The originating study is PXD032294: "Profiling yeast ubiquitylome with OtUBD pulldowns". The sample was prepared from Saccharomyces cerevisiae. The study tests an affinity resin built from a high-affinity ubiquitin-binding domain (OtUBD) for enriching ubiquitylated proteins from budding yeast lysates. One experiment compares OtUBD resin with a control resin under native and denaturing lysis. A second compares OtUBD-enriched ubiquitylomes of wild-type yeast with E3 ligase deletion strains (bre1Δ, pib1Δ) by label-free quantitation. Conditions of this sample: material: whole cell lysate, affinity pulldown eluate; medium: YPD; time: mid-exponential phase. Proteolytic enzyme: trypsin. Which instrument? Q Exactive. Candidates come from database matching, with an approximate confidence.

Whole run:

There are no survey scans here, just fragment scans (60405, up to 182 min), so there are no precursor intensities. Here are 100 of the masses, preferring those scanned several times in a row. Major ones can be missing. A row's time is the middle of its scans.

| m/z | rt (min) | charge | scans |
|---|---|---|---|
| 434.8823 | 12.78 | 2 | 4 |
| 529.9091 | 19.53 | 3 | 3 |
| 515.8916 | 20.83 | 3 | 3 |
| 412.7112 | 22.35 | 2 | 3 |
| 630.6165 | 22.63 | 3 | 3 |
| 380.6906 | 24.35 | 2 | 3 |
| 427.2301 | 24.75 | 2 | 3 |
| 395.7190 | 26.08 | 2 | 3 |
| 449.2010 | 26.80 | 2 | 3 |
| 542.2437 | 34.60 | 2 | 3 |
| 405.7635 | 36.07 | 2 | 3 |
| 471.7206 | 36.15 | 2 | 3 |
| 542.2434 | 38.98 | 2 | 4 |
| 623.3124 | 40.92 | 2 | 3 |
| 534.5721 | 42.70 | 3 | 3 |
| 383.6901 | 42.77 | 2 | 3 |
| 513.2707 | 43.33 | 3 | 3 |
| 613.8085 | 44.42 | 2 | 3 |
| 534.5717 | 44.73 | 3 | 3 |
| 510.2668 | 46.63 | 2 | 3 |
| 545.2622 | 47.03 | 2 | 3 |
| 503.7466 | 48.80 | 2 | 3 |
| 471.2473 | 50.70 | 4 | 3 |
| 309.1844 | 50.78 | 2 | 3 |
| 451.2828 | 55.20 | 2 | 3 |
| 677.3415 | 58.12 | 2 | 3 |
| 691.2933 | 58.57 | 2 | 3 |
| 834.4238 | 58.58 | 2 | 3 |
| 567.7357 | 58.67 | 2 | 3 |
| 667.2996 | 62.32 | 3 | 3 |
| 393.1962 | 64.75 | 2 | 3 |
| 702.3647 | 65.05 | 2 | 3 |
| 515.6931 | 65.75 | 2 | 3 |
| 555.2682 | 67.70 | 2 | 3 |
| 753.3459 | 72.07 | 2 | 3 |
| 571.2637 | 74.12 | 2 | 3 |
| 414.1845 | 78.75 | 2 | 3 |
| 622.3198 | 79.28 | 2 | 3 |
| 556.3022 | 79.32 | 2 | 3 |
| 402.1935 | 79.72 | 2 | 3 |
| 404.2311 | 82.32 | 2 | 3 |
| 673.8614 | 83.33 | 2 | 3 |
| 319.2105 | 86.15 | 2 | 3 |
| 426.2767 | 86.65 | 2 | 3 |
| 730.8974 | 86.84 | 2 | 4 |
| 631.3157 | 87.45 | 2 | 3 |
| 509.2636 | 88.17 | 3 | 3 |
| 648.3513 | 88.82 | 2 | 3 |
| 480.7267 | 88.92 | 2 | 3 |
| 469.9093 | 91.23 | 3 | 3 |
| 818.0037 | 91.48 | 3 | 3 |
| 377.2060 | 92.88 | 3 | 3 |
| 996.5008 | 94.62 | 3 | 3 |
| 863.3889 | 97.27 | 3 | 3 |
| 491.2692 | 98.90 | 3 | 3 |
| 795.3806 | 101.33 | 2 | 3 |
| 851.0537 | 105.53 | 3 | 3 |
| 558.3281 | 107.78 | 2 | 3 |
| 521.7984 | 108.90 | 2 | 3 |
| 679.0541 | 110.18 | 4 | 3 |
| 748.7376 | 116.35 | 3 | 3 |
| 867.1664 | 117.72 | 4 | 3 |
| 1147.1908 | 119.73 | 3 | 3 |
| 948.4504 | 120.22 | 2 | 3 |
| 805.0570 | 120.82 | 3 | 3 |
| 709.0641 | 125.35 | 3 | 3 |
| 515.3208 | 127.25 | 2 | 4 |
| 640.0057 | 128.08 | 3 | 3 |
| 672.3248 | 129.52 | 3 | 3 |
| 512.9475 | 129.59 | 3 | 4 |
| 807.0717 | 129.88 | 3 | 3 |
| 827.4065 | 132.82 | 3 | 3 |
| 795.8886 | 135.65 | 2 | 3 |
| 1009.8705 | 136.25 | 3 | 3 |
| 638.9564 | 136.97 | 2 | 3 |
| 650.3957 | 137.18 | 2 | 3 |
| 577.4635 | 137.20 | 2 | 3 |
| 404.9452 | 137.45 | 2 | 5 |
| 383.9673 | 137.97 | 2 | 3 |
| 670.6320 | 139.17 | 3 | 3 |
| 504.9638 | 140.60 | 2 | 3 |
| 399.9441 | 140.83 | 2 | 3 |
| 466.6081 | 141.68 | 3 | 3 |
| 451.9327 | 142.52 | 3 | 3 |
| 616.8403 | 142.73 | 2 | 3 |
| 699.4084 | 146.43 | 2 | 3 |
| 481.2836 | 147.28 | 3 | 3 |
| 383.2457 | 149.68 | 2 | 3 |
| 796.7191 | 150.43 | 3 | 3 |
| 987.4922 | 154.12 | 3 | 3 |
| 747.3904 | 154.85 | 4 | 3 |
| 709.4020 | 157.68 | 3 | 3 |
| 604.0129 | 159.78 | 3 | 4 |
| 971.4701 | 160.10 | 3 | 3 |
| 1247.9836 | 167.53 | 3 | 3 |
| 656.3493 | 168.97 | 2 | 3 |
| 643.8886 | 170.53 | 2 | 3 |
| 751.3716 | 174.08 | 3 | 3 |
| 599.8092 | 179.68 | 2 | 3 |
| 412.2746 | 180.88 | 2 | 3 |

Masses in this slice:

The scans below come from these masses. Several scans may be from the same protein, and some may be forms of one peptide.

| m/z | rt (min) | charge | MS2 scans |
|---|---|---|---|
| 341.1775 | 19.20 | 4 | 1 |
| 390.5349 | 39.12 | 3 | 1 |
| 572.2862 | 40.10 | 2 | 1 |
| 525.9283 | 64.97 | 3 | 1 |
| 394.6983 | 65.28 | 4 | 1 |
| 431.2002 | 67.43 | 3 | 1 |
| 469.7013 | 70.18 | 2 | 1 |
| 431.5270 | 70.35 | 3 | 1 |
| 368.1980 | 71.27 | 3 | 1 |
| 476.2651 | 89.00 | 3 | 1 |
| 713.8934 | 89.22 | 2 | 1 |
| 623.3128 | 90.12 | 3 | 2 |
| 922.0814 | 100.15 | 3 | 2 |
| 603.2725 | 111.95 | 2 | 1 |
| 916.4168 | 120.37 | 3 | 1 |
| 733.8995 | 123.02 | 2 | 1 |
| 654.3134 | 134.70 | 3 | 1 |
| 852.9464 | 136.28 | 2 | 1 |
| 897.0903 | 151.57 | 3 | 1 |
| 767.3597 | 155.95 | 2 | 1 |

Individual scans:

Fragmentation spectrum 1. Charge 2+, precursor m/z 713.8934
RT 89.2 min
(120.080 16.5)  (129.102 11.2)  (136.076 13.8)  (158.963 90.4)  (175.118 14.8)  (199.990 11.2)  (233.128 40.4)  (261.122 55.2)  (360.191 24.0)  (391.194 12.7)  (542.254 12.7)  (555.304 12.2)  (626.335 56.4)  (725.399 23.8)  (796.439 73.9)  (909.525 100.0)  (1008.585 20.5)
Assignment: ASPYVIAVASHGVR [very high]
From: General amino acid permease AGP1 (AGP1, P25376)
Annotated peaks:
(120.080 16.5)(unassigned)  (129.102 11.2)(unassigned)  (136.076 13.8)(Imm-Y)  (158.963 90.4)(unassigned)  (175.118 14.8)(y1)  (199.990 11.2)(unassigned)  (233.128 40.4)(int(PY-CO))  (261.122 55.2)(int(PY))  (360.191 24.0)(int(PYV))  (391.194 12.7)(unassigned)  (542.254 12.7)(unassigned)  (555.304 12.2)(y5)  (626.335 56.4)(y6)  (725.399 23.8)(y7)  (796.439 73.9)(y8)  (909.525 100.0)(y9)  (1008.585 20.5)(y10)

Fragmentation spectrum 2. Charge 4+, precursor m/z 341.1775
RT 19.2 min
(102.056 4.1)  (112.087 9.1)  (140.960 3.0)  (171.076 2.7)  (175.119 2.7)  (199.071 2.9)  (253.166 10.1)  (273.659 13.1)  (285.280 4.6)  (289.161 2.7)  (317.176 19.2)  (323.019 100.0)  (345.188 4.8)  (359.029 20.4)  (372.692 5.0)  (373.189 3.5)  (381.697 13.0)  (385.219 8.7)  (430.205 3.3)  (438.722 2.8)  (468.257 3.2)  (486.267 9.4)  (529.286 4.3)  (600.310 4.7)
Assignment: LRDTNESTNRR [very high]
From: Endoplasmic reticulum vesicle protein 25 (ERV25, P54837)
Annotated peaks:
(102.056 4.1)(Imm-E)  (112.087 9.1)(Imm-R-NH3)  (140.960 3.0)(unassigned)  (171.076 2.7)(unassigned)  (175.119 2.7)(y1)  (199.071 2.9)(unassigned)  (253.166 10.1)(b2-NH3)  (273.659 13.1)(y4^2)  (285.280 4.6)(unassigned)  (289.161 2.7)(unassigned)  (317.176 19.2)(y5^2)  (323.019 100.0)(unassigned)  (345.188 4.8)(unassigned)  (359.029 20.4)(unassigned)  (372.692 5.0)(y6-H2O^2)  (373.189 3.5)(y6-NH3^2)  (381.697 13.0)(y6^2)  (385.219 8.7)(b3)  (430.205 3.3)(y7-NH3^2)  (438.722 2.8)(y7^2)  (468.257 3.2)(b4-H2O)  (486.267 9.4)(b4)  (529.286 4.3)(y4-NH3)  (600.310 4.7)(b5)

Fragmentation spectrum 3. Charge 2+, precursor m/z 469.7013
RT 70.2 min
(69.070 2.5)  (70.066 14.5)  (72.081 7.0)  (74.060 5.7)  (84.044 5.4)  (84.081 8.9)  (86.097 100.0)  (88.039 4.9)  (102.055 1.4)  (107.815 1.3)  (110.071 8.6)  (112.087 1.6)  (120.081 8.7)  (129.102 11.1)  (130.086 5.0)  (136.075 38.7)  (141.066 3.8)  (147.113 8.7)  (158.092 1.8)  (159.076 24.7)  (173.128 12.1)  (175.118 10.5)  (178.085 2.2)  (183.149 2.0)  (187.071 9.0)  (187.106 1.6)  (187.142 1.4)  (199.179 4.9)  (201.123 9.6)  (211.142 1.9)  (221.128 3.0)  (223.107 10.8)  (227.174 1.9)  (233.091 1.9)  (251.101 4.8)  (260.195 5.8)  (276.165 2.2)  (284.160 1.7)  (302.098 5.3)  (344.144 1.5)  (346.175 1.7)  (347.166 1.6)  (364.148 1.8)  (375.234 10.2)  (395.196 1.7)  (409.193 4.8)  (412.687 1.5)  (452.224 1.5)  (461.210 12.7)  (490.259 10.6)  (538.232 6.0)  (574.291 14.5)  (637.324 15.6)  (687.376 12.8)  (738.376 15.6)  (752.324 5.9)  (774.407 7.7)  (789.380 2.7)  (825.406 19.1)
Assignment: DADVEC[Methylthio]IK [very high]
From: Nucleoporin NUP192 (NUP192, P47054)
Annotated peaks:
(69.070 2.5)(unassigned)  (70.066 14.5)(unassigned)  (72.081 7.0)(Imm-V)  (74.060 5.7)(unassigned)  (84.044 5.4)(Imm-E-H2O)  (84.081 8.9)(Imm-K-NH3)  (86.097 100.0)(Imm-L/I)  (88.039 4.9)(a1)  (102.055 1.4)(Imm-E)  (107.815 1.3)(unassigned)  (110.071 8.6)(unassigned)  (112.087 1.6)(unassigned)  (120.081 8.7)(unassigned)  (129.102 11.1)(y1-H2O)  (130.086 5.0)(y1-NH3)  (136.075 38.7)(unassigned)  (141.066 3.8)(unassigned)  (147.113 8.7)(y1)  (158.092 1.8)(unassigned)  (159.076 24.7)(a2)  (173.128 12.1)(unassigned)  (175.118 10.5)(unassigned)  (178.085 2.2)(unassigned)  (183.149 2.0)(unassigned)  (187.071 9.0)(b2)  (187.106 1.6)(unassigned)  (187.142 1.4)(unassigned)  (199.179 4.9)(unassigned)  (201.123 9.6)(unassigned)  (211.142 1.9)(unassigned)  (221.128 3.0)(unassigned)  (223.107 10.8)(unassigned)  (227.174 1.9)(unassigned)  (233.091 1.9)(unassigned)  (251.101 4.8)(unassigned)  (260.195 5.8)(y2)  (276.165 2.2)(unassigned)  (284.160 1.7)(unassigned)  (302.098 5.3)(b3)  (344.144 1.5)(int(DVE))  (346.175 1.7)(unassigned)  (347.166 1.6)(unassigned)  (364.148 1.8)(unassigned)  (375.234 10.2)(unassigned)  (395.196 1.7)(unassigned)  (409.193 4.8)(y3)  (412.687 1.5)(unassigned)  (452.224 1.5)(unassigned)  (461.210 12.7)(unassigned)  (490.259 10.6)(unassigned)  (538.232 6.0)(y4)  (574.291 14.5)(unassigned)  (637.324 15.6)(unassigned)  (687.376 12.8)(unassigned)  (738.376 15.6)(unassigned)  (752.324 5.9)(y6)  (774.407 7.7)(unassigned)  (789.380 2.7)(unassigned)  (825.406 19.1)(unassigned)
Looks chimeric with: ISTFDVTR [z=2] - y1 175.118, b2 201.123, y2 276.165, y3 375.234, y4 490.259, y5 637.324, y6 738.376, y7 825.406

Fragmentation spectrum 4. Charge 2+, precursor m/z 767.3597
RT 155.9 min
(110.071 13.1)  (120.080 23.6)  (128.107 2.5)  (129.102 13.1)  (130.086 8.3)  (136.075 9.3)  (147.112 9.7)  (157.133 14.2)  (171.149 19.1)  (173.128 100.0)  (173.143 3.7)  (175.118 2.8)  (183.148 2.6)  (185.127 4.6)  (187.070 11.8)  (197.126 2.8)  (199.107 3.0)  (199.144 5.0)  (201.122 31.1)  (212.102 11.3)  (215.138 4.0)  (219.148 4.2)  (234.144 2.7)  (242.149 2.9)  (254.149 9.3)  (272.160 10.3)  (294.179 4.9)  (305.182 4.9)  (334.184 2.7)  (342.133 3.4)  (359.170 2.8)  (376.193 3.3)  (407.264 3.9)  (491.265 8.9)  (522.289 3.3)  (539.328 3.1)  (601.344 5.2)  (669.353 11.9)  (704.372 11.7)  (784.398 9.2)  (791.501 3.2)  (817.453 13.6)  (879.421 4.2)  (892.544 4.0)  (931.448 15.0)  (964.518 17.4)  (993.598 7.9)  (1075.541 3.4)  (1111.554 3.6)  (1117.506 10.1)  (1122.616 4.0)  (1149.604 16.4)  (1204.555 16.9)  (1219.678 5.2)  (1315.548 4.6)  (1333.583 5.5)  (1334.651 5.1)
Assignment: SIESGEFDFDLFK [very high]
From: Nucleoporin NUP192 (NUP192, P47054)
Annotated peaks:
(110.071 13.1)(unassigned)  (120.080 23.6)(Imm-F)  (128.107 2.5)(unassigned)  (129.102 13.1)(y1-H2O)  (130.086 8.3)(y1-NH3)  (136.075 9.3)(unassigned)  (147.112 9.7)(y1)  (157.133 14.2)(unassigned)  (171.149 19.1)(unassigned)  (173.128 100.0)(a2)  (173.143 3.7)(unassigned)  (175.118 2.8)(unassigned)  (183.148 2.6)(unassigned)  (185.127 4.6)(unassigned)  (187.070 11.8)(int(GE))  (197.126 2.8)(unassigned)  (199.107 3.0)(unassigned)  (199.144 5.0)(unassigned)  (201.122 31.1)(b2)  (212.102 11.3)(unassigned)  (215.138 4.0)(unassigned)  (219.148 4.2)(unassigned)  (234.144 2.7)(unassigned)  (242.149 2.9)(unassigned)  (254.149 9.3)(unassigned)  (272.160 10.3)(unassigned)  (294.179 4.9)(y2)  (305.182 4.9)(unassigned)  (334.184 2.7)(unassigned)  (342.133 3.4)(unassigned)  (359.170 2.8)(unassigned)  (376.193 3.3)(unassigned)  (407.264 3.9)(y3)  (491.265 8.9)(unassigned)  (522.289 3.3)(y4)  (539.328 3.1)(unassigned)  (601.344 5.2)(unassigned)  (669.353 11.9)(y5)  (704.372 11.7)(unassigned)  (784.398 9.2)(y6)  (791.501 3.2)(unassigned)  (817.453 13.6)(unassigned)  (879.421 4.2)(unassigned)  (892.544 4.0)(unassigned)  (931.448 15.0)(y7)  (964.518 17.4)(unassigned)  (993.598 7.9)(unassigned)  (1075.541 3.4)(unassigned)  (1111.554 3.6)(unassigned)  (1117.506 10.1)(y9)  (1122.616 4.0)(unassigned)  (1149.604 16.4)(unassigned)  (1204.555 16.9)(y10)  (1219.678 5.2)(unassigned)  (1315.548 4.6)(unassigned)  (1333.583 5.5)(y11)  (1334.651 5.1)(unassigned)

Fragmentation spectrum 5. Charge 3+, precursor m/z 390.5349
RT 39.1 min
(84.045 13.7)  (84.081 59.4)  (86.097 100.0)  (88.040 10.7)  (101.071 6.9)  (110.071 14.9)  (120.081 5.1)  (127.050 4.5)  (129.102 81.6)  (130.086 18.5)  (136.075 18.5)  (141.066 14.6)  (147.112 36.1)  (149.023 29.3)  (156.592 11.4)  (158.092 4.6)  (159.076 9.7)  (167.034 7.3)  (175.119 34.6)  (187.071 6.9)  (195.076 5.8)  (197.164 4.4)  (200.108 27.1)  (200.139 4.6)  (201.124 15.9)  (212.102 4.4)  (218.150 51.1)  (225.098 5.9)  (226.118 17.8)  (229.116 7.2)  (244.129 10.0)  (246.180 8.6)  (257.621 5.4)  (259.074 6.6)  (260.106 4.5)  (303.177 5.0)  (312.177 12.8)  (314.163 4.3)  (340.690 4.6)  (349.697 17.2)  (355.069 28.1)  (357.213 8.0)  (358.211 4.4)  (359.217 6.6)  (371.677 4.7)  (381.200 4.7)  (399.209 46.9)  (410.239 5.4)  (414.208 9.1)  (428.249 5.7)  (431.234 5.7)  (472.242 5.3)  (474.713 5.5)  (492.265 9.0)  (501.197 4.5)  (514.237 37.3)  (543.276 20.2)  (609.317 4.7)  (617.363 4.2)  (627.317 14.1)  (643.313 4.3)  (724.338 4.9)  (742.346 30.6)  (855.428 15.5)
Assignment: ADKIDLDSHR [very high]
From: General amino acid permease AGP1 (AGP1, P25376)
Annotated peaks:
(84.045 13.7)(unassigned)  (84.081 59.4)(Imm-K-NH3)  (86.097 100.0)(Imm-L/I)  (88.040 10.7)(Imm-D)  (101.071 6.9)(unassigned)  (110.071 14.9)(Imm-H)  (120.081 5.1)(unassigned)  (127.050 4.5)(unassigned)  (129.102 81.6)(unassigned)  (130.086 18.5)(unassigned)  (136.075 18.5)(unassigned)  (141.066 14.6)(unassigned)  (147.112 36.1)(unassigned)  (149.023 29.3)(unassigned)  (156.592 11.4)(y2^2)  (158.092 4.6)(y1-NH3)  (159.076 9.7)(a2)  (167.034 7.3)(unassigned)  (175.119 34.6)(y1)  (187.071 6.9)(b2)  (195.076 5.8)(unassigned)  (197.164 4.4)(unassigned)  (200.108 27.1)(y3^2)  (200.139 4.6)(unassigned)  (201.124 15.9)(int(ID-CO))  (212.102 4.4)(unassigned)  (218.150 51.1)(unassigned)  (225.098 5.9)(int(SH))  (226.118 17.8)(unassigned)  (229.116 7.2)(int(ID))  (244.129 10.0)(int(DK))  (246.180 8.6)(unassigned)  (257.621 5.4)(y4^2)  (259.074 6.6)(unassigned)  (260.106 4.5)(unassigned)  (303.177 5.0)(unassigned)  (312.177 12.8)(y2)  (314.163 4.3)(y5^2)  (340.690 4.6)(unassigned)  (349.697 17.2)(unassigned)  (355.069 28.1)(unassigned)  (357.213 8.0)(int(DKI))  (358.211 4.4)(unassigned)  (359.217 6.6)(unassigned)  (371.677 4.7)(y6^2)  (381.200 4.7)(y3-H2O)  (399.209 46.9)(y3)  (410.239 5.4)(b4-H2O)  (414.208 9.1)(unassigned)  (428.249 5.7)(b4)  (431.234 5.7)(unassigned)  (472.242 5.3)(int(DKID))  (474.713 5.5)(unassigned)  (492.265 9.0)(y8^2)  (501.197 4.5)(unassigned)  (514.237 37.3)(y4)  (543.276 20.2)(b5)  (609.317 4.7)(unassigned)  (617.363 4.2)(unassigned)  (627.317 14.1)(y5)  (643.313 4.3)(unassigned)  (724.338 4.9)(y6-H2O)  (742.346 30.6)(y6)  (855.428 15.5)(y7)

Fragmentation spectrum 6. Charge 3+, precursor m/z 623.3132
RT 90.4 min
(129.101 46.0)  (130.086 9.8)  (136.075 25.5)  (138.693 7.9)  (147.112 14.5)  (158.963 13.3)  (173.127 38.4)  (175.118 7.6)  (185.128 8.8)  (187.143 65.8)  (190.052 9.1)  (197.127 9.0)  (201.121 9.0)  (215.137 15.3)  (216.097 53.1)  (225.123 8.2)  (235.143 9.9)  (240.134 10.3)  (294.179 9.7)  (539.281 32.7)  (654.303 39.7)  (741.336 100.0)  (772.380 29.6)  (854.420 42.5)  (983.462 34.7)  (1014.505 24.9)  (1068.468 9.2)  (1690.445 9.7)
Assignment: SQLEKGEIELSDGSTFK [very high]
From: Nucleoporin NUP192 (NUP192, P47054)
Annotated peaks:
(129.101 46.0)(y1-H2O)  (130.086 9.8)(y1-NH3)  (136.075 25.5)(unassigned)  (138.693 7.9)(unassigned)  (147.112 14.5)(y1)  (158.963 13.3)(unassigned)  (173.127 38.4)(int(LS-CO))  (175.118 7.6)(unassigned)  (185.128 8.8)(unassigned)  (187.143 65.8)(unassigned)  (190.052 9.1)(unassigned)  (197.127 9.0)(unassigned)  (201.121 9.0)(int(LS))  (215.137 15.3)(unassigned)  (216.097 53.1)(b2)  (225.123 8.2)(unassigned)  (235.143 9.9)(unassigned)  (240.134 10.3)(unassigned)  (294.179 9.7)(y2)  (539.281 32.7)(y5)  (654.303 39.7)(y6)  (741.336 100.0)(y7)  (772.380 29.6)(b7)  (854.420 42.5)(y8)  (983.462 34.7)(y9)  (1014.505 24.9)(b9)  (1068.468 9.2)(unassigned)  (1690.445 9.7)(unassigned)

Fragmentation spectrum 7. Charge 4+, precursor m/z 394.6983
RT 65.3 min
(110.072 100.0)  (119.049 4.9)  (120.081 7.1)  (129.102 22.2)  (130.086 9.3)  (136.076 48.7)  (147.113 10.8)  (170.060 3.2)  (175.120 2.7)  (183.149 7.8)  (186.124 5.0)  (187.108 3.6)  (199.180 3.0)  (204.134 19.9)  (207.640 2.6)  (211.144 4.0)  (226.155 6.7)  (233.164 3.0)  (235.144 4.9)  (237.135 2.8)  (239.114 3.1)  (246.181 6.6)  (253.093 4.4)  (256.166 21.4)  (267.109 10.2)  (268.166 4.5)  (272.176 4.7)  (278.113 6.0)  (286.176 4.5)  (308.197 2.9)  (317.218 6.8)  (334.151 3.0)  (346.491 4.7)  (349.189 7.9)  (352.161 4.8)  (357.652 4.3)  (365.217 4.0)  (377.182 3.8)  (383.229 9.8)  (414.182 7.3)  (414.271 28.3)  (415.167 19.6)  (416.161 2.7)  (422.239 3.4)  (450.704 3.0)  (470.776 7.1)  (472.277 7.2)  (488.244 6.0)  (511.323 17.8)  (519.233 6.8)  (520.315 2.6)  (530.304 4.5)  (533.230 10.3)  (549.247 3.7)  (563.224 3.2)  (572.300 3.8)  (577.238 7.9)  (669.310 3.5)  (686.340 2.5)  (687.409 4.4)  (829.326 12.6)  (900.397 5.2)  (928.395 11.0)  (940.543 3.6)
Assignment: HEFYHDVHPPLGK [very high]
From: Dolichyl-phosphate-mannose--protein mannosyltransferase 2 (PMT2, P31382) (or a close relative)
Annotated peaks:
(110.072 100.0)(Imm-H)  (119.049 4.9)(unassigned)  (120.081 7.1)(Imm-F)  (129.102 22.2)(y1-H2O)  (130.086 9.3)(y1-NH3)  (136.076 48.7)(Imm-Y)  (147.113 10.8)(y1)  (170.060 3.2)(unassigned)  (175.120 2.7)(unassigned)  (183.149 7.8)(int(PL-CO))  (186.124 5.0)(y2-H2O)  (187.108 3.6)(y2-NH3)  (199.180 3.0)(unassigned)  (204.134 19.9)(y2)  (207.640 2.6)(y4^2)  (211.144 4.0)(int(PL))  (226.155 6.7)(unassigned)  (233.164 3.0)(unassigned)  (235.144 4.9)(unassigned)  (237.135 2.8)(int(VH))  (239.114 3.1)(a2)  (246.181 6.6)(unassigned)  (253.093 4.4)(int(HD))  (256.166 21.4)(y5^2)  (267.109 10.2)(b2)  (268.166 4.5)(int(PLG))  (272.176 4.7)(unassigned)  (278.113 6.0)(unassigned)  (286.176 4.5)(unassigned)  (308.197 2.9)(int(PPL))  (317.218 6.8)(y3)  (334.151 3.0)(unassigned)  (346.491 4.7)(unassigned)  (349.189 7.9)(unassigned)  (352.161 4.8)(int(HDV))  (357.652 4.3)(b5^2)  (365.217 4.0)(int(PPLG))  (377.182 3.8)(unassigned)  (383.229 9.8)(unassigned)  (414.182 7.3)(unassigned)  (414.271 28.3)(y4)  (415.167 19.6)(b6^2)  (416.161 2.7)(unassigned)  (422.239 3.4)(unassigned)  (450.704 3.0)(unassigned)  (470.776 7.1)(unassigned)  (472.277 7.2)(unassigned)  (488.244 6.0)(unassigned)  (511.323 17.8)(y5)  (519.233 6.8)(unassigned)  (520.315 2.6)(unassigned)  (530.304 4.5)(unassigned)  (533.230 10.3)(b8^2)  (549.247 3.7)(a4)  (563.224 3.2)(int(FYHD))  (572.300 3.8)(unassigned)  (577.238 7.9)(b4)  (669.310 3.5)(unassigned)  (686.340 2.5)(unassigned)  (687.409 4.4)(unassigned)  (829.326 12.6)(b6)  (900.397 5.2)(a7)  (928.395 11.0)(b7)  (940.543 3.6)(unassigned)

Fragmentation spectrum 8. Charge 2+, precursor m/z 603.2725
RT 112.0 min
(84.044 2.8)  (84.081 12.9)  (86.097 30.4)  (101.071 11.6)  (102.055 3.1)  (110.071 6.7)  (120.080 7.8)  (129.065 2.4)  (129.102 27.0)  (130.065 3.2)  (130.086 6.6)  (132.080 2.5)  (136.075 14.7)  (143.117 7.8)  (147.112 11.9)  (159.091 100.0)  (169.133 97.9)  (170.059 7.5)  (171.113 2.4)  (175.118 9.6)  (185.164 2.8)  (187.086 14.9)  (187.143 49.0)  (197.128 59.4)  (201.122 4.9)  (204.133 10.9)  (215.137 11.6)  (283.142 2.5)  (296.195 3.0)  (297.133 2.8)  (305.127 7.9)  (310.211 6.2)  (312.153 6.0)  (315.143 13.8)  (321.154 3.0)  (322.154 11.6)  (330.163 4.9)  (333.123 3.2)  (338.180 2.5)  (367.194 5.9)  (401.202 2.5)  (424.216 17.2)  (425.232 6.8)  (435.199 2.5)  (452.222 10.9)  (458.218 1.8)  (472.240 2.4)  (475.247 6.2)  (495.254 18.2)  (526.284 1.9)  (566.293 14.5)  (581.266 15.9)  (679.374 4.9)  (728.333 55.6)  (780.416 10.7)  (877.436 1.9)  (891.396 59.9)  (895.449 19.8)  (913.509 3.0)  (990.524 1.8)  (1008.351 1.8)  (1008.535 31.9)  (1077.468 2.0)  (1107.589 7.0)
Assignment: GAWYFENYR [very high]
From: Plasma membrane iron permease (FTR1, P40088)
Annotated peaks:
(84.044 2.8)(Imm-E-H2O)  (84.081 12.9)(unassigned)  (86.097 30.4)(unassigned)  (101.071 11.6)(a2)  (102.055 3.1)(Imm-E)  (110.071 6.7)(unassigned)  (120.080 7.8)(Imm-F)  (129.065 2.4)(b2)  (129.102 27.0)(unassigned)  (130.065 3.2)(unassigned)  (130.086 6.6)(unassigned)  (132.080 2.5)(unassigned)  (136.075 14.7)(Imm-Y)  (143.117 7.8)(unassigned)  (147.112 11.9)(unassigned)  (159.091 100.0)(Imm-W)  (169.133 97.9)(unassigned)  (170.059 7.5)(unassigned)  (171.113 2.4)(unassigned)  (175.118 9.6)(y1)  (185.164 2.8)(unassigned)  (187.086 14.9)(unassigned)  (187.143 49.0)(unassigned)  (197.128 59.4)(unassigned)  (201.122 4.9)(unassigned)  (204.133 10.9)(unassigned)  (215.137 11.6)(unassigned)  (283.142 2.5)(unassigned)  (296.195 3.0)(unassigned)  (297.133 2.8)(b3-H2O)  (305.127 7.9)(unassigned)  (310.211 6.2)(unassigned)  (312.153 6.0)(unassigned)  (315.143 13.8)(b3)  (321.154 3.0)(y2-NH3)  (322.154 11.6)(unassigned)  (330.163 4.9)(unassigned)  (333.123 3.2)(unassigned)  (338.180 2.5)(y2)  (367.194 5.9)(unassigned)  (401.202 2.5)(unassigned)  (424.216 17.2)(unassigned)  (425.232 6.8)(unassigned)  (435.199 2.5)(y3-NH3)  (452.222 10.9)(y3)  (458.218 1.8)(unassigned)  (472.240 2.4)(unassigned)  (475.247 6.2)(unassigned)  (495.254 18.2)(unassigned)  (526.284 1.9)(unassigned)  (566.293 14.5)(unassigned)  (581.266 15.9)(y4)  (679.374 4.9)(unassigned)  (728.333 55.6)(y5)  (780.416 10.7)(unassigned)  (877.436 1.9)(unassigned)  (891.396 59.9)(y6)  (895.449 19.8)(unassigned)  (913.509 3.0)(unassigned)  (990.524 1.8)(unassigned)  (1008.351 1.8)(unassigned)  (1008.535 31.9)(unassigned)  (1077.468 2.0)(y7)  (1107.589 7.0)(unassigned)

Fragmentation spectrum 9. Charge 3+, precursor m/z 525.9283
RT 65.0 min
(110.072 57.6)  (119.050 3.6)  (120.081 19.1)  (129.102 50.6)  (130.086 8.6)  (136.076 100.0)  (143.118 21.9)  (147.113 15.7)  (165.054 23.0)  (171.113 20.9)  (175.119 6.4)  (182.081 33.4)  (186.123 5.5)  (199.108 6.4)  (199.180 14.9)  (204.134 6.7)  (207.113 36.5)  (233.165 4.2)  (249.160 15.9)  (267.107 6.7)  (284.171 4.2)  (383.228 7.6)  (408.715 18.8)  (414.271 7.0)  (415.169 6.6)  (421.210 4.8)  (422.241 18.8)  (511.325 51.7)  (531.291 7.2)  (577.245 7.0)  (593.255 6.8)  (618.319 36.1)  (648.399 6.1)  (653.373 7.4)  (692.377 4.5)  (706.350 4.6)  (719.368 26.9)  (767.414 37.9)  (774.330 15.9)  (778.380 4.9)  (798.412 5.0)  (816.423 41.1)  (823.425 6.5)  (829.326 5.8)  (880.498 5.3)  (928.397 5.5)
The same neutral mass as scan 7, in a different charge state and at about the same time. Shared peaks include scan 7's b4, b6, b6^2, b7, y1, y2, y4 and y5.
Assignment: HEFYHDVHPPLGK [very high]
From: Dolichyl-phosphate-mannose--protein mannosyltransferase 2 (PMT2, P31382) (or a close relative)
Annotated peaks:
(110.072 57.6)(Imm-H)  (119.050 3.6)(unassigned)  (120.081 19.1)(Imm-F)  (129.102 50.6)(y1-H2O)  (130.086 8.6)(y1-NH3)  (136.076 100.0)(Imm-Y)  (143.118 21.9)(unassigned)  (147.113 15.7)(y1)  (165.054 23.0)(unassigned)  (171.113 20.9)(unassigned)  (175.119 6.4)(unassigned)  (182.081 33.4)(unassigned)  (186.123 5.5)(y2-H2O)  (199.108 6.4)(unassigned)  (199.180 14.9)(unassigned)  (204.134 6.7)(y2)  (207.113 36.5)(unassigned)  (233.165 4.2)(unassigned)  (249.160 15.9)(unassigned)  (267.107 6.7)(b2)  (284.171 4.2)(unassigned)  (383.228 7.6)(unassigned)  (408.715 18.8)(unassigned)  (414.271 7.0)(y4)  (415.169 6.6)(b6^2)  (421.210 4.8)(unassigned)  (422.241 18.8)(unassigned)  (511.325 51.7)(y5)  (531.291 7.2)(unassigned)  (577.245 7.0)(b4)  (593.255 6.8)(unassigned)  (618.319 36.1)(unassigned)  (648.399 6.1)(unassigned)  (653.373 7.4)(unassigned)  (692.377 4.5)(unassigned)  (706.350 4.6)(unassigned)  (719.368 26.9)(unassigned)  (767.414 37.9)(unassigned)  (774.330 15.9)(unassigned)  (778.380 4.9)(unassigned)  (798.412 5.0)(unassigned)  (816.423 41.1)(unassigned)  (823.425 6.5)(unassigned)  (829.326 5.8)(b6)  (880.498 5.3)(unassigned)  (928.397 5.5)(b7)

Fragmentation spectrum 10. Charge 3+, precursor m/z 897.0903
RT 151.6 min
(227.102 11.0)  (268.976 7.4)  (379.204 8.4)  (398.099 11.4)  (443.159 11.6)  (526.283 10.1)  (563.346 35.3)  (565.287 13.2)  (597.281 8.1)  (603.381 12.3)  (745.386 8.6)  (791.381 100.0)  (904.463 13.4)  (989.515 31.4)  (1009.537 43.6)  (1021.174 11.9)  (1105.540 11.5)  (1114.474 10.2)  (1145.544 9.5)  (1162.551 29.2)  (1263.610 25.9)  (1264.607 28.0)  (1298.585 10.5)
Assignment: IKNLEM[Oxidation]GC[Methylthio]YLAQTGNSLPEWGFR [high]
From: Dolichyl-phosphate-mannose--protein mannosyltransferase 2 (PMT2, P31382)
Annotated peaks:
(227.102 11.0)(int(PE))  (268.976 7.4)(unassigned)  (379.204 8.4)(y3)  (398.099 11.4)(unassigned)  (443.159 11.6)(unassigned)  (526.283 10.1)(unassigned)  (563.346 35.3)(unassigned)  (565.287 13.2)(y4)  (597.281 8.1)(unassigned)  (603.381 12.3)(unassigned)  (745.386 8.6)(b6)  (791.381 100.0)(y6)  (904.463 13.4)(y7)  (989.515 31.4)(unassigned)  (1009.537 43.6)(unassigned)  (1021.174 11.9)(unassigned)  (1105.540 11.5)(y9)  (1114.474 10.2)(b9)  (1145.544 9.5)(y10-NH3)  (1162.551 29.2)(y10)  (1263.610 25.9)(y11)  (1264.607 28.0)(y11 isotope)  (1298.585 10.5)(b11)

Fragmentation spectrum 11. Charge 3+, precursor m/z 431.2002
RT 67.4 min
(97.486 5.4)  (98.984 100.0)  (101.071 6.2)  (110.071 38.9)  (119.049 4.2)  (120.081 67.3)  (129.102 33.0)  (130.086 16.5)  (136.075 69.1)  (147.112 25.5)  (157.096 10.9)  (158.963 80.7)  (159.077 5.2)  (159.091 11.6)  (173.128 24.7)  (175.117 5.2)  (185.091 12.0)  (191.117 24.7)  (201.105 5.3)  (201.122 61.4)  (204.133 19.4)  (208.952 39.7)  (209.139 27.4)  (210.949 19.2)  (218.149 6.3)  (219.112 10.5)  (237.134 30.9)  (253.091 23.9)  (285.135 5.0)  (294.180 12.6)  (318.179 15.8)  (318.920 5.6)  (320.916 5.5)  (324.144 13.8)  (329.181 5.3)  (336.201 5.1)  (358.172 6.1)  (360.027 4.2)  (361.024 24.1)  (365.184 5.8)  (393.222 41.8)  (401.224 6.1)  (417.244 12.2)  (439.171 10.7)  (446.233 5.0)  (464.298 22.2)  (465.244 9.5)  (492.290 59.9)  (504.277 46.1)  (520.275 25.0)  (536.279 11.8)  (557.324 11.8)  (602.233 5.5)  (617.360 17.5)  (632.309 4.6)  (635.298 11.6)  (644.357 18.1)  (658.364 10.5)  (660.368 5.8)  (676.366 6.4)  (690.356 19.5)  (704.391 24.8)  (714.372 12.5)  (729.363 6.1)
Assignment: YWHDPGAFNGK [very high]
From: General amino acid permease AGP1 (AGP1, P25376)
Annotated peaks:
(97.486 5.4)(unassigned)  (98.984 100.0)(unassigned)  (101.071 6.2)(unassigned)  (110.071 38.9)(Imm-H)  (119.049 4.2)(unassigned)  (120.081 67.3)(Imm-F)  (129.102 33.0)(y1-H2O)  (130.086 16.5)(y1-NH3)  (136.075 69.1)(Imm-Y)  (147.112 25.5)(y1)  (157.096 10.9)(unassigned)  (158.963 80.7)(unassigned)  (159.077 5.2)(unassigned)  (159.091 11.6)(Imm-W)  (173.128 24.7)(unassigned)  (175.117 5.2)(unassigned)  (185.091 12.0)(unassigned)  (191.117 24.7)(unassigned)  (201.105 5.3)(unassigned)  (201.122 61.4)(unassigned)  (204.133 19.4)(y2)  (208.952 39.7)(unassigned)  (209.139 27.4)(unassigned)  (210.949 19.2)(unassigned)  (218.149 6.3)(unassigned)  (219.112 10.5)(unassigned)  (237.134 30.9)(unassigned)  (253.091 23.9)(unassigned)  (285.135 5.0)(unassigned)  (294.180 12.6)(unassigned)  (318.179 15.8)(y3)  (318.920 5.6)(unassigned)  (320.916 5.5)(unassigned)  (324.144 13.8)(unassigned)  (329.181 5.3)(unassigned)  (336.201 5.1)(unassigned)  (358.172 6.1)(unassigned)  (360.027 4.2)(unassigned)  (361.024 24.1)(unassigned)  (365.184 5.8)(unassigned)  (393.222 41.8)(unassigned)  (401.224 6.1)(unassigned)  (417.244 12.2)(unassigned)  (439.171 10.7)(int(WHD))  (446.233 5.0)(unassigned)  (464.298 22.2)(unassigned)  (465.244 9.5)(y4)  (492.290 59.9)(unassigned)  (504.277 46.1)(unassigned)  (520.275 25.0)(unassigned)  (536.279 11.8)(y5)  (557.324 11.8)(unassigned)  (602.233 5.5)(b4)  (617.360 17.5)(unassigned)  (632.309 4.6)(unassigned)  (635.298 11.6)(unassigned)  (644.357 18.1)(unassigned)  (658.364 10.5)(unassigned)  (660.368 5.8)(unassigned)  (676.366 6.4)(unassigned)  (690.356 19.5)(y7)  (704.391 24.8)(unassigned)  (714.372 12.5)(unassigned)  (729.363 6.1)(unassigned)

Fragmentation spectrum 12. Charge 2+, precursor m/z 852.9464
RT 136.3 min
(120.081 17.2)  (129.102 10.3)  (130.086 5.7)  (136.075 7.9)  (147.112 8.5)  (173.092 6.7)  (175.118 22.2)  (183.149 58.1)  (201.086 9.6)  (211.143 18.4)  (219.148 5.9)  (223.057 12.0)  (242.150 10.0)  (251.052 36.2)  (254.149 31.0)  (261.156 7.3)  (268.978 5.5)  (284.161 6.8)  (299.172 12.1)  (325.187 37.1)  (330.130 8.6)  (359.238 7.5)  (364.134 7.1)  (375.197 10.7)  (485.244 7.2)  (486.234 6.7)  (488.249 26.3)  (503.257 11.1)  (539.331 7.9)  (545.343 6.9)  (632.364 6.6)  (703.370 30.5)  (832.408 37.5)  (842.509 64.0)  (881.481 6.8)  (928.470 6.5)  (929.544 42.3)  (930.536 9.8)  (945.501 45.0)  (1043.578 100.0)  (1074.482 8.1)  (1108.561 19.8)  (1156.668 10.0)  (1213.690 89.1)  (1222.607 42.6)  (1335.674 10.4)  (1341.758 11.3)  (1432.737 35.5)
Assignment: TC[Methylthio]IQGINSPLSSVALR [very high]
From: Nucleoporin NUP192 (NUP192, P47054)
Annotated peaks:
(120.081 17.2)(unassigned)  (129.102 10.3)(unassigned)  (130.086 5.7)(unassigned)  (136.075 7.9)(unassigned)  (147.112 8.5)(unassigned)  (173.092 6.7)(unassigned)  (175.118 22.2)(y1)  (183.149 58.1)(int(PL-CO))  (201.086 9.6)(unassigned)  (211.143 18.4)(int(PL))  (219.148 5.9)(unassigned)  (223.057 12.0)(a2)  (242.150 10.0)(int(IQ))  (251.052 36.2)(b2)  (254.149 31.0)(unassigned)  (261.156 7.3)(unassigned)  (268.978 5.5)(unassigned)  (284.161 6.8)(unassigned)  (299.172 12.1)(int(IQG))  (325.187 37.1)(unassigned)  (330.130 8.6)(unassigned)  (359.238 7.5)(y3)  (364.134 7.1)(b3)  (375.197 10.7)(unassigned)  (485.244 7.2)(unassigned)  (486.234 6.7)(unassigned)  (488.249 26.3)(unassigned)  (503.257 11.1)(unassigned)  (539.331 7.9)(unassigned)  (545.343 6.9)(y5)  (632.364 6.6)(y6)  (703.370 30.5)(unassigned)  (832.408 37.5)(unassigned)  (842.509 64.0)(y8)  (881.481 6.8)(unassigned)  (928.470 6.5)(unassigned)  (929.544 42.3)(y9)  (930.536 9.8)(unassigned)  (945.501 45.0)(unassigned)  (1043.578 100.0)(y10)  (1074.482 8.1)(unassigned)  (1108.561 19.8)(unassigned)  (1156.668 10.0)(y11)  (1213.690 89.1)(y12)  (1222.607 42.6)(unassigned)  (1335.674 10.4)(unassigned)  (1341.758 11.3)(y13)  (1432.737 35.5)(unassigned)

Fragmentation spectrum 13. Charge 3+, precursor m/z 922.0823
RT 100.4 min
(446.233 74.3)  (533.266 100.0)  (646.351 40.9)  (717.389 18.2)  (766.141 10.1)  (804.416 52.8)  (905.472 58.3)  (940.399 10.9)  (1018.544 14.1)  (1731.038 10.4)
Assignment: ADQGPQDEVEATQM[Oxidation]NDLTSAISPSSR at M+1 [moderate]; ADQGPQDEVEATQM[Oxidation]N[Deamidated]DLTSAISPSSR [very low]
From: General amino acid permease AGP1 (AGP1, P25376)
Annotated peaks for the leading candidate:
(446.233 74.3)(y4)  (533.266 100.0)(y5)  (646.351 40.9)(y6)  (717.389 18.2)(y7)  (766.141 10.1)(unassigned)  (804.416 52.8)(y8)  (905.472 58.3)(y9)  (940.399 10.9)(b9)  (1018.544 14.1)(y10)  (1731.038 10.4)(unassigned)

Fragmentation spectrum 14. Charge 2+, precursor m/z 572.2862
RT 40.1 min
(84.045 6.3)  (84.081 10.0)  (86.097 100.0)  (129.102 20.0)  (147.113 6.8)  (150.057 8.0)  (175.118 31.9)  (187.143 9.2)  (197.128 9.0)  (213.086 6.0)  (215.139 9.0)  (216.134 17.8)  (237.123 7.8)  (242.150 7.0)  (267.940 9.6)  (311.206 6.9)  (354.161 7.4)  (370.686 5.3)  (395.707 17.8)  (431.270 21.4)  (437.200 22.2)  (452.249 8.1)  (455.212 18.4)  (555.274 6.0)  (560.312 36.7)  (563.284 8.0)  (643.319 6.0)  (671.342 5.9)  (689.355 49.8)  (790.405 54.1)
Assignment: [Gln->pyro-Glu]-QELTEEQKR [very high]
From: Plasma membrane iron permease (FTR1, P40088)
Annotated peaks:
(84.045 6.3)(a1)  (84.081 10.0)(Imm-K-NH3)  (86.097 100.0)(Imm-L/I)  (129.102 20.0)(unassigned)  (147.113 6.8)(unassigned)  (150.057 8.0)(unassigned)  (175.118 31.9)(y1)  (187.143 9.2)(int(LT-CO))  (197.128 9.0)(int(LT-H2O))  (213.086 6.0)(a2)  (215.139 9.0)(int(LT))  (216.134 17.8)(unassigned)  (237.123 7.8)(unassigned)  (242.150 7.0)(unassigned)  (267.940 9.6)(unassigned)  (311.206 6.9)(unassigned)  (354.161 7.4)(b3)  (370.686 5.3)(unassigned)  (395.707 17.8)(y6^2)  (431.270 21.4)(y3)  (437.200 22.2)(b4-H2O)  (452.249 8.1)(y7^2)  (455.212 18.4)(b4)  (555.274 6.0)(unassigned)  (560.312 36.7)(y4)  (563.284 8.0)(p-H2O^2)  (643.319 6.0)(unassigned)  (671.342 5.9)(y5-H2O)  (689.355 49.8)(y5)  (790.405 54.1)(y6)

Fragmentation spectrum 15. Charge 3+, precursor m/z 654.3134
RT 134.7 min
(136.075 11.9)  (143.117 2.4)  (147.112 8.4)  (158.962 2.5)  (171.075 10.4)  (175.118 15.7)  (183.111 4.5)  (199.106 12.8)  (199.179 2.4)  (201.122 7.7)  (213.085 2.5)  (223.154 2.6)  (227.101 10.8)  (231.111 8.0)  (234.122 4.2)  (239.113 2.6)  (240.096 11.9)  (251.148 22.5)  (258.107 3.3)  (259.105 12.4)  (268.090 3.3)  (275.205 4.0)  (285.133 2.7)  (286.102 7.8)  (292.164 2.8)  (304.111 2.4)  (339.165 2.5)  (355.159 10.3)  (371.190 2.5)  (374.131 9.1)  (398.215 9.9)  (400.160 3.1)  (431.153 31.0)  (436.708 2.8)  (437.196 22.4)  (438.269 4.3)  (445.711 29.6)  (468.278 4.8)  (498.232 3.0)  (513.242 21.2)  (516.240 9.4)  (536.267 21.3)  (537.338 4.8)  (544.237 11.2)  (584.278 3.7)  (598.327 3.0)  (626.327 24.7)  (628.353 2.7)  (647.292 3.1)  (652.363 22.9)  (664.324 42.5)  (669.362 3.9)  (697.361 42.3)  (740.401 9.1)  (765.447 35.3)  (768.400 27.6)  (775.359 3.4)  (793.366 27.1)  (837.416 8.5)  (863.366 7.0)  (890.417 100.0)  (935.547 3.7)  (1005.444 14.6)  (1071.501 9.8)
Assignment: LHFDIAASTDPEQVC[Methylthio]IR [very high]
From: Endoplasmic reticulum vesicle protein 25 (ERV25, P54837)
Annotated peaks:
(136.075 11.9)(unassigned)  (143.117 2.4)(unassigned)  (147.112 8.4)(unassigned)  (158.962 2.5)(unassigned)  (171.075 10.4)(unassigned)  (175.118 15.7)(y1)  (183.111 4.5)(unassigned)  (199.106 12.8)(int(PE-CO))  (199.179 2.4)(unassigned)  (201.122 7.7)(unassigned)  (213.085 2.5)(int(DP))  (223.154 2.6)(a2)  (227.101 10.8)(int(PE))  (231.111 8.0)(unassigned)  (234.122 4.2)(unassigned)  (239.113 2.6)(unassigned)  (240.096 11.9)(int(EQ-H2O))  (251.148 22.5)(b2)  (258.107 3.3)(int(EQ))  (259.105 12.4)(unassigned)  (268.090 3.3)(unassigned)  (275.205 4.0)(unassigned)  (285.133 2.7)(int(HF))  (286.102 7.8)(int(STD-H2O))  (292.164 2.8)(unassigned)  (304.111 2.4)(int(STD))  (339.165 2.5)(unassigned)  (355.159 10.3)(int(PEQ))  (371.190 2.5)(int(DIAA))  (374.131 9.1)(unassigned)  (398.215 9.9)(b3)  (400.160 3.1)(int(HFD))  (431.153 31.0)(unassigned)  (436.708 2.8)(y7-H2O^2)  (437.196 22.4)(y3)  (438.269 4.3)(unassigned)  (445.711 29.6)(y7^2)  (468.278 4.8)(unassigned)  (498.232 3.0)(unassigned)  (513.242 21.2)(b4)  (516.240 9.4)(unassigned)  (536.267 21.3)(y4)  (537.338 4.8)(unassigned)  (544.237 11.2)(unassigned)  (584.278 3.7)(unassigned)  (598.327 3.0)(a5)  (626.327 24.7)(b5)  (628.353 2.7)(unassigned)  (647.292 3.1)(y5-NH3)  (652.363 22.9)(unassigned)  (664.324 42.5)(y5)  (669.362 3.9)(unassigned)  (697.361 42.3)(b6)  (740.401 9.1)(a7)  (765.447 35.3)(unassigned)  (768.400 27.6)(b7)  (775.359 3.4)(y6-H2O)  (793.366 27.1)(y6)  (837.416 8.5)(b8-H2O)  (863.366 7.0)(unassigned)  (890.417 100.0)(y7)  (935.547 3.7)(unassigned)  (1005.444 14.6)(y8)  (1071.501 9.8)(b10)

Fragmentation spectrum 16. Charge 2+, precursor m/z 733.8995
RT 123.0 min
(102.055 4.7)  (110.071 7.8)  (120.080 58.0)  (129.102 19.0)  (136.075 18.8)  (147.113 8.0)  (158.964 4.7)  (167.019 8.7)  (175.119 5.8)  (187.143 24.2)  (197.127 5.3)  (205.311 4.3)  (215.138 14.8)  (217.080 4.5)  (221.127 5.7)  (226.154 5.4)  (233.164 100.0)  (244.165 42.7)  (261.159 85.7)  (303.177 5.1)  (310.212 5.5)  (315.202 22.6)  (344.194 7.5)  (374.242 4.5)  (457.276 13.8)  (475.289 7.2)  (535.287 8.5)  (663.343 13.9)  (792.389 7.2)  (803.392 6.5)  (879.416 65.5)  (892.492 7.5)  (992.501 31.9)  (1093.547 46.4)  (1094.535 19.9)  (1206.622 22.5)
Assignment: LFLTLSEQGYAPK [very high]
From: General amino acid permease AGP1 (AGP1, P25376)
Annotated peaks:
(102.055 4.7)(Imm-E)  (110.071 7.8)(unassigned)  (120.080 58.0)(Imm-F)  (129.102 19.0)(y1-H2O)  (136.075 18.8)(Imm-Y)  (147.113 8.0)(y1)  (158.964 4.7)(unassigned)  (167.019 8.7)(unassigned)  (175.119 5.8)(unassigned)  (187.143 24.2)(int(LT-CO))  (197.127 5.3)(int(LT-H2O))  (205.311 4.3)(unassigned)  (215.138 14.8)(int(LT))  (217.080 4.5)(int(SE))  (221.127 5.7)(unassigned)  (226.154 5.4)(y2-H2O)  (233.164 100.0)(a2)  (244.165 42.7)(y2)  (261.159 85.7)(b2)  (303.177 5.1)(unassigned)  (310.212 5.5)(unassigned)  (315.202 22.6)(y3)  (344.194 7.5)(unassigned)  (374.242 4.5)(b3)  (457.276 13.8)(b4-H2O)  (475.289 7.2)(b4)  (535.287 8.5)(y5)  (663.343 13.9)(y6)  (792.389 7.2)(y7)  (803.392 6.5)(unassigned)  (879.416 65.5)(y8)  (892.492 7.5)(unassigned)  (992.501 31.9)(y9)  (1093.547 46.4)(y10)  (1094.535 19.9)(unassigned)  (1206.622 22.5)(y11)

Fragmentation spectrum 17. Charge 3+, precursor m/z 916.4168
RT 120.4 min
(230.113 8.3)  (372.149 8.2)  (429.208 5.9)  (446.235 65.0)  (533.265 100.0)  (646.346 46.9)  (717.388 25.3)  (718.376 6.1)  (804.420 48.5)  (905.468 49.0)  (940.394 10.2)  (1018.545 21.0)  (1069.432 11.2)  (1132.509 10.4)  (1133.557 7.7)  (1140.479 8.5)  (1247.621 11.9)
Assignment: ADQGPQDEVEATQMNDLTSAISPSSR [high]
From: General amino acid permease AGP1 (AGP1, P25376)
Annotated peaks:
(230.113 8.3)(int(TQ))  (372.149 8.2)(b4)  (429.208 5.9)(y4-NH3)  (446.235 65.0)(y4)  (533.265 100.0)(y5)  (646.346 46.9)(y6)  (717.388 25.3)(y7)  (718.376 6.1)(unassigned)  (804.420 48.5)(y8)  (905.468 49.0)(y9)  (940.394 10.2)(b9)  (1018.545 21.0)(y10)  (1069.432 11.2)(b10)  (1132.509 10.4)(unassigned)  (1133.557 7.7)(unassigned)  (1140.479 8.5)(b11)  (1247.621 11.9)(y12)

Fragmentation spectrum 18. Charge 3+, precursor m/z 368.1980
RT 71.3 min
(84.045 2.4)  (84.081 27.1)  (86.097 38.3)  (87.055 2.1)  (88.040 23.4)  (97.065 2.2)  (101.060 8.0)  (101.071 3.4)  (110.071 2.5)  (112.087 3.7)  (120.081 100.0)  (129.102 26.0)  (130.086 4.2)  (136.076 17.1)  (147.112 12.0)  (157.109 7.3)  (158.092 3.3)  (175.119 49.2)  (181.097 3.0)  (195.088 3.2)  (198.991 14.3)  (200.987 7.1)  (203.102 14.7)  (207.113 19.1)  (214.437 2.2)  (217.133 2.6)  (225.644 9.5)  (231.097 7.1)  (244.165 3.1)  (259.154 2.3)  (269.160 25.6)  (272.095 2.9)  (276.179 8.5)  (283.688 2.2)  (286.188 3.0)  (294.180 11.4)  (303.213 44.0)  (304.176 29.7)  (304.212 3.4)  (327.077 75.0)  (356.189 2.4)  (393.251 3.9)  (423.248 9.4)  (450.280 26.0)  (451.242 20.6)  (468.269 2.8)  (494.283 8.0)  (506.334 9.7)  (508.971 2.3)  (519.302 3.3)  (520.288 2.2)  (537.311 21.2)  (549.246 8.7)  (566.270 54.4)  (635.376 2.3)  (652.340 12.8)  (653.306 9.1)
Assignment: RFFDSFKR [very high]
From: General amino acid permease AGP1 (AGP1, P25376)
Annotated peaks:
(84.045 2.4)(unassigned)  (84.081 27.1)(Imm-K-NH3)  (86.097 38.3)(unassigned)  (87.055 2.1)(unassigned)  (88.040 23.4)(Imm-D)  (97.065 2.2)(unassigned)  (101.060 8.0)(unassigned)  (101.071 3.4)(unassigned)  (110.071 2.5)(unassigned)  (112.087 3.7)(Imm-R-NH3)  (120.081 100.0)(Imm-F)  (129.102 26.0)(unassigned)  (130.086 4.2)(unassigned)  (136.076 17.1)(unassigned)  (147.112 12.0)(unassigned)  (157.109 7.3)(y1-H2O)  (158.092 3.3)(y1-NH3)  (175.119 49.2)(y1)  (181.097 3.0)(unassigned)  (195.088 3.2)(unassigned)  (198.991 14.3)(unassigned)  (200.987 7.1)(unassigned)  (203.102 14.7)(unassigned)  (207.113 19.1)(unassigned)  (214.437 2.2)(unassigned)  (217.133 2.6)(y3-NH3^2)  (225.644 9.5)(y3^2)  (231.097 7.1)(unassigned)  (244.165 3.1)(unassigned)  (259.154 2.3)(unassigned)  (269.160 25.6)(y4^2)  (272.095 2.9)(unassigned)  (276.179 8.5)(a2)  (283.688 2.2)(unassigned)  (286.188 3.0)(y2-NH3)  (294.180 11.4)(unassigned)  (303.213 44.0)(y2)  (304.176 29.7)(b2)  (304.212 3.4)(unassigned)  (327.077 75.0)(unassigned)  (356.189 2.4)(unassigned)  (393.251 3.9)(unassigned)  (423.248 9.4)(a3)  (450.280 26.0)(y3)  (451.242 20.6)(b3)  (468.269 2.8)(unassigned)  (494.283 8.0)(unassigned)  (506.334 9.7)(unassigned)  (508.971 2.3)(unassigned)  (519.302 3.3)(y4-H2O)  (520.288 2.2)(y4-NH3)  (537.311 21.2)(y4)  (549.246 8.7)(b4-NH3)  (566.270 54.4)(b4)  (635.376 2.3)(unassigned)  (652.340 12.8)(y5)  (653.306 9.1)(b5)

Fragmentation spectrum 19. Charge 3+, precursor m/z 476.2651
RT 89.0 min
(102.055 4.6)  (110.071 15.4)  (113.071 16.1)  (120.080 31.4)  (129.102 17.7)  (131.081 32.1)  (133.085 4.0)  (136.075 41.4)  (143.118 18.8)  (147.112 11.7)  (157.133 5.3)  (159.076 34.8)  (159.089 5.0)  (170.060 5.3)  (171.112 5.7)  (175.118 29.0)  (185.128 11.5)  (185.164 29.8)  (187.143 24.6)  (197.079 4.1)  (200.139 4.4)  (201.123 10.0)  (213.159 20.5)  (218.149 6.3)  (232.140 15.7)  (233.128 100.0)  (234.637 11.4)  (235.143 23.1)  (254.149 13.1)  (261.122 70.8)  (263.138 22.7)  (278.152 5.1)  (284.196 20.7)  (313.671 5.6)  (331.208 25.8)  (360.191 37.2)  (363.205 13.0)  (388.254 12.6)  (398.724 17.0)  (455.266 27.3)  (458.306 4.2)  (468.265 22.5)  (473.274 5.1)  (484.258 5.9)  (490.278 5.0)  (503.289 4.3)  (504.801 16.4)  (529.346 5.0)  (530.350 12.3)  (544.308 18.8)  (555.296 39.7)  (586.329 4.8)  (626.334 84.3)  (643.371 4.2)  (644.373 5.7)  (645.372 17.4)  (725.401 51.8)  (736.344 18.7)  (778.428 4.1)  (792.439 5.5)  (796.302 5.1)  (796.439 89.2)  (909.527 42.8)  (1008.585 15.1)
Same neutral mass as scan 1, at another charge and at about the same time. The peaks in common include scan 1's y1, y5, y6, y7, y8, y9 and y10.
Assignment: ASPYVIAVASHGVR [very high]
From: General amino acid permease AGP1 (AGP1, P25376)
Annotated peaks:
(102.055 4.6)(unassigned)  (110.071 15.4)(Imm-H)  (113.071 16.1)(unassigned)  (120.080 31.4)(unassigned)  (129.102 17.7)(unassigned)  (131.081 32.1)(a2)  (133.085 4.0)(unassigned)  (136.075 41.4)(Imm-Y)  (143.118 18.8)(int(AV-CO))  (147.112 11.7)(unassigned)  (157.133 5.3)(int(IA-CO))  (159.076 34.8)(b2)  (159.089 5.0)(unassigned)  (170.060 5.3)(unassigned)  (171.112 5.7)(int(AV))  (175.118 29.0)(y1)  (185.128 11.5)(int(IA))  (185.164 29.8)(int(VI-CO))  (187.143 24.6)(unassigned)  (197.079 4.1)(unassigned)  (200.139 4.4)(unassigned)  (201.123 10.0)(unassigned)  (213.159 20.5)(int(VI))  (218.149 6.3)(unassigned)  (232.140 15.7)(unassigned)  (233.128 100.0)(int(PY-CO))  (234.637 11.4)(y4^2)  (235.143 23.1)(int(YV-CO))  (254.149 13.1)(unassigned)  (261.122 70.8)(int(PY))  (263.138 22.7)(int(YV))  (278.152 5.1)(y5^2)  (284.196 20.7)(int(VIA))  (313.671 5.6)(y6^2)  (331.208 25.8)(y3)  (360.191 37.2)(int(PYV))  (363.205 13.0)(y7^2)  (388.254 12.6)(unassigned)  (398.724 17.0)(y8^2)  (455.266 27.3)(y9^2)  (458.306 4.2)(unassigned)  (468.265 22.5)(y4)  (473.274 5.1)(int(PYVI))  (484.258 5.9)(unassigned)  (490.278 5.0)(unassigned)  (503.289 4.3)(unassigned)  (504.801 16.4)(y10^2)  (529.346 5.0)(unassigned)  (530.350 12.3)(unassigned)  (544.308 18.8)(int(PYVIA))  (555.296 39.7)(y5)  (586.329 4.8)(y11^2)  (626.334 84.3)(y6)  (643.371 4.2)(unassigned)  (644.373 5.7)(unassigned)  (645.372 17.4)(unassigned)  (725.401 51.8)(y7)  (736.344 18.7)(unassigned)  (778.428 4.1)(y8-H2O)  (792.439 5.5)(unassigned)  (796.302 5.1)(unassigned)  (796.439 89.2)(y8)  (909.527 42.8)(y9)  (1008.585 15.1)(y10)

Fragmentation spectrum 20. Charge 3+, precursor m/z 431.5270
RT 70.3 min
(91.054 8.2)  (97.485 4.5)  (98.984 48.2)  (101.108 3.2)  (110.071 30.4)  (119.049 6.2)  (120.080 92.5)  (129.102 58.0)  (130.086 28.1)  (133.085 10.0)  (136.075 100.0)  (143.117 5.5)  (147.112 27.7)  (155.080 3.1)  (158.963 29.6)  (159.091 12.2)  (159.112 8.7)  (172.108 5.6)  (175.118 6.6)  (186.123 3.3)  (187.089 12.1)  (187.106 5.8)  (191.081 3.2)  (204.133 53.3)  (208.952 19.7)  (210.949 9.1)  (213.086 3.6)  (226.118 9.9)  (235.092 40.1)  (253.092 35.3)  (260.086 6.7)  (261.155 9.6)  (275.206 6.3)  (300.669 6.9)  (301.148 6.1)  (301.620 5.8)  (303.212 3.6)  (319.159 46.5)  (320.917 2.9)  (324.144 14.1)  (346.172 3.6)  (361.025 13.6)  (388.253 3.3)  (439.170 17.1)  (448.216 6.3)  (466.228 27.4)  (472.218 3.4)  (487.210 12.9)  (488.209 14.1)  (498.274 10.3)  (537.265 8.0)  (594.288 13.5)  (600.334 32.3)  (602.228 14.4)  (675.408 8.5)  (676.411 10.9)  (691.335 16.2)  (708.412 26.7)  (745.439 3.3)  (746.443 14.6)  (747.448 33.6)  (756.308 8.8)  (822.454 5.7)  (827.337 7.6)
Relative to scan 11, the neutral mass is about 0.98 Da heavier. The peaks in common include scan 11's b4, y1 and y2. Shifted by that mass: that scan's y3 to 319.159, y4 to 466.228, y5 to 537.265, y7 to 691.335.
Assignment: YWHDPGAFN[Deamidated]GK [very high]
From: General amino acid permease AGP1 (AGP1, P25376)
Annotated peaks:
(91.054 8.2)(unassigned)  (97.485 4.5)(unassigned)  (98.984 48.2)(unassigned)  (101.108 3.2)(Imm-K)  (110.071 30.4)(Imm-H)  (119.049 6.2)(unassigned)  (120.080 92.5)(Imm-F)  (129.102 58.0)(y1-H2O)  (130.086 28.1)(y1-NH3)  (133.085 10.0)(unassigned)  (136.075 100.0)(Imm-Y)  (143.117 5.5)(unassigned)  (147.112 27.7)(y1)  (155.080 3.1)(int(PG))  (158.963 29.6)(unassigned)  (159.091 12.2)(Imm-W)  (159.112 8.7)(unassigned)  (172.108 5.6)(unassigned)  (175.118 6.6)(unassigned)  (186.123 3.3)(y2-H2O)  (187.089 12.1)(unassigned)  (187.106 5.8)(y2-NH3)  (191.081 3.2)(unassigned)  (204.133 53.3)(y2)  (208.952 19.7)(unassigned)  (210.949 9.1)(unassigned)  (213.086 3.6)(int(DP))  (226.118 9.9)(int(PGA))  (235.092 40.1)(unassigned)  (253.092 35.3)(int(HD))  (260.086 6.7)(unassigned)  (261.155 9.6)(unassigned)  (275.206 6.3)(unassigned)  (300.669 6.9)(unassigned)  (301.148 6.1)(y3-H2O)  (301.620 5.8)(b4^2)  (303.212 3.6)(unassigned)  (319.159 46.5)(y3)  (320.917 2.9)(unassigned)  (324.144 14.1)(int(WH))  (346.172 3.6)(y7^2)  (361.025 13.6)(unassigned)  (388.253 3.3)(unassigned)  (439.170 17.1)(int(WHD))  (448.216 6.3)(y4-H2O)  (466.228 27.4)(y4)  (472.218 3.4)(y9^2)  (487.210 12.9)(b3)  (488.209 14.1)(int(PGAFN[Deamidated]))  (498.274 10.3)(unassigned)  (537.265 8.0)(y5)  (594.288 13.5)(y6)  (600.334 32.3)(unassigned)  (602.228 14.4)(b4)  (675.408 8.5)(unassigned)  (676.411 10.9)(unassigned)  (691.335 16.2)(y7)  (708.412 26.7)(unassigned)  (745.439 3.3)(unassigned)  (746.443 14.6)(unassigned)  (747.448 33.6)(unassigned)  (756.308 8.8)(b6)  (822.454 5.7)(unassigned)  (827.337 7.6)(b7)

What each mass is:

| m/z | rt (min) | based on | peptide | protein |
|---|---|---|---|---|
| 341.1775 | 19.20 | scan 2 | LRDTNESTNRR | ERV25 |
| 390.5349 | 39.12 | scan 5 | ADKIDLDSHR | AGP1 |
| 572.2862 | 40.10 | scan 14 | [Gln->pyro-Glu]-QELTEEQKR | FTR1 |
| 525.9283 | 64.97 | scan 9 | HEFYHDVHPPLGK | PMT2 (or a close relative) |
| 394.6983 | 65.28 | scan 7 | HEFYHDVHPPLGK | PMT2 (or a close relative) |
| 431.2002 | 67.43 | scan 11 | YWHDPGAFNGK | AGP1 |
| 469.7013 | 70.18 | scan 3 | DADVEC[Methylthio]IK | NUP192 |
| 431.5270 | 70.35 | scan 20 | YWHDPGAFN[Deamidated]GK | AGP1 |
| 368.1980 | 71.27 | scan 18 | RFFDSFKR | AGP1 |
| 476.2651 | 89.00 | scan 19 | ASPYVIAVASHGVR | AGP1 |
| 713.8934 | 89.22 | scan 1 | ASPYVIAVASHGVR | AGP1 |
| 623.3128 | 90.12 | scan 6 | SQLEKGEIELSDGSTFK | NUP192 |
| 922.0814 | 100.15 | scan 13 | ADQGPQDEVEATQM[Oxidation]NDLTSAISPSSR at M+1 (uncertain) | AGP1 |
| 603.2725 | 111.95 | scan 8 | GAWYFENYR | FTR1 |
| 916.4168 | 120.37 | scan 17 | ADQGPQDEVEATQMNDLTSAISPSSR | AGP1 |
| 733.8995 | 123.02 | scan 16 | LFLTLSEQGYAPK | AGP1 |
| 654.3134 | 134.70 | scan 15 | LHFDIAASTDPEQVC[Methylthio]IR | ERV25 |
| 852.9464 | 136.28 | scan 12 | TC[Methylthio]IQGINSPLSSVALR | NUP192 |
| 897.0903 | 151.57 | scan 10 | IKNLEM[Oxidation]GC[Methylthio]YLAQTGNSLPEWGFR | PMT2 |
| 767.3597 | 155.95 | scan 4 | SIESGEFDFDLFK | NUP192 |

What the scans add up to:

- Scans 1, 5, 11, 13, 16, 17, 18, 19 and 20: 6 peptides of General amino acid permease AGP1 (AGP1, P25376). These scans cover residues 58-91, 296-306, 389-402, 430-442 and 591-600 of its 633 residues.
- Scans 2 and 15: 2 peptides of Endoplasmic reticulum vesicle protein 25 (ERV25, P54837). These scans cover residues 21-37 and 168-178 of its 211 residues.
- Scans 3, 4, 6 and 12: 4 peptides of Nucleoporin NUP192 (NUP192, P47054). These scans cover residues 14-26, 49-65, 1274-1281 and 1387-1402 of its 1683 residues.
- Scans 7, 9 and 10: 2 peptides of Dolichyl-phosphate-mannose--protein mannosyltransferase 2 (PMT2, P31382). These scans cover residues 106-118 and 483-505 of its 759 residues. 1 of the peptides could also come from a close relative.
- Scans 8 and 14: 2 peptides of Plasma membrane iron permease (FTR1, P40088). These scans cover residues 230-238 and 344-352 of its 404 residues.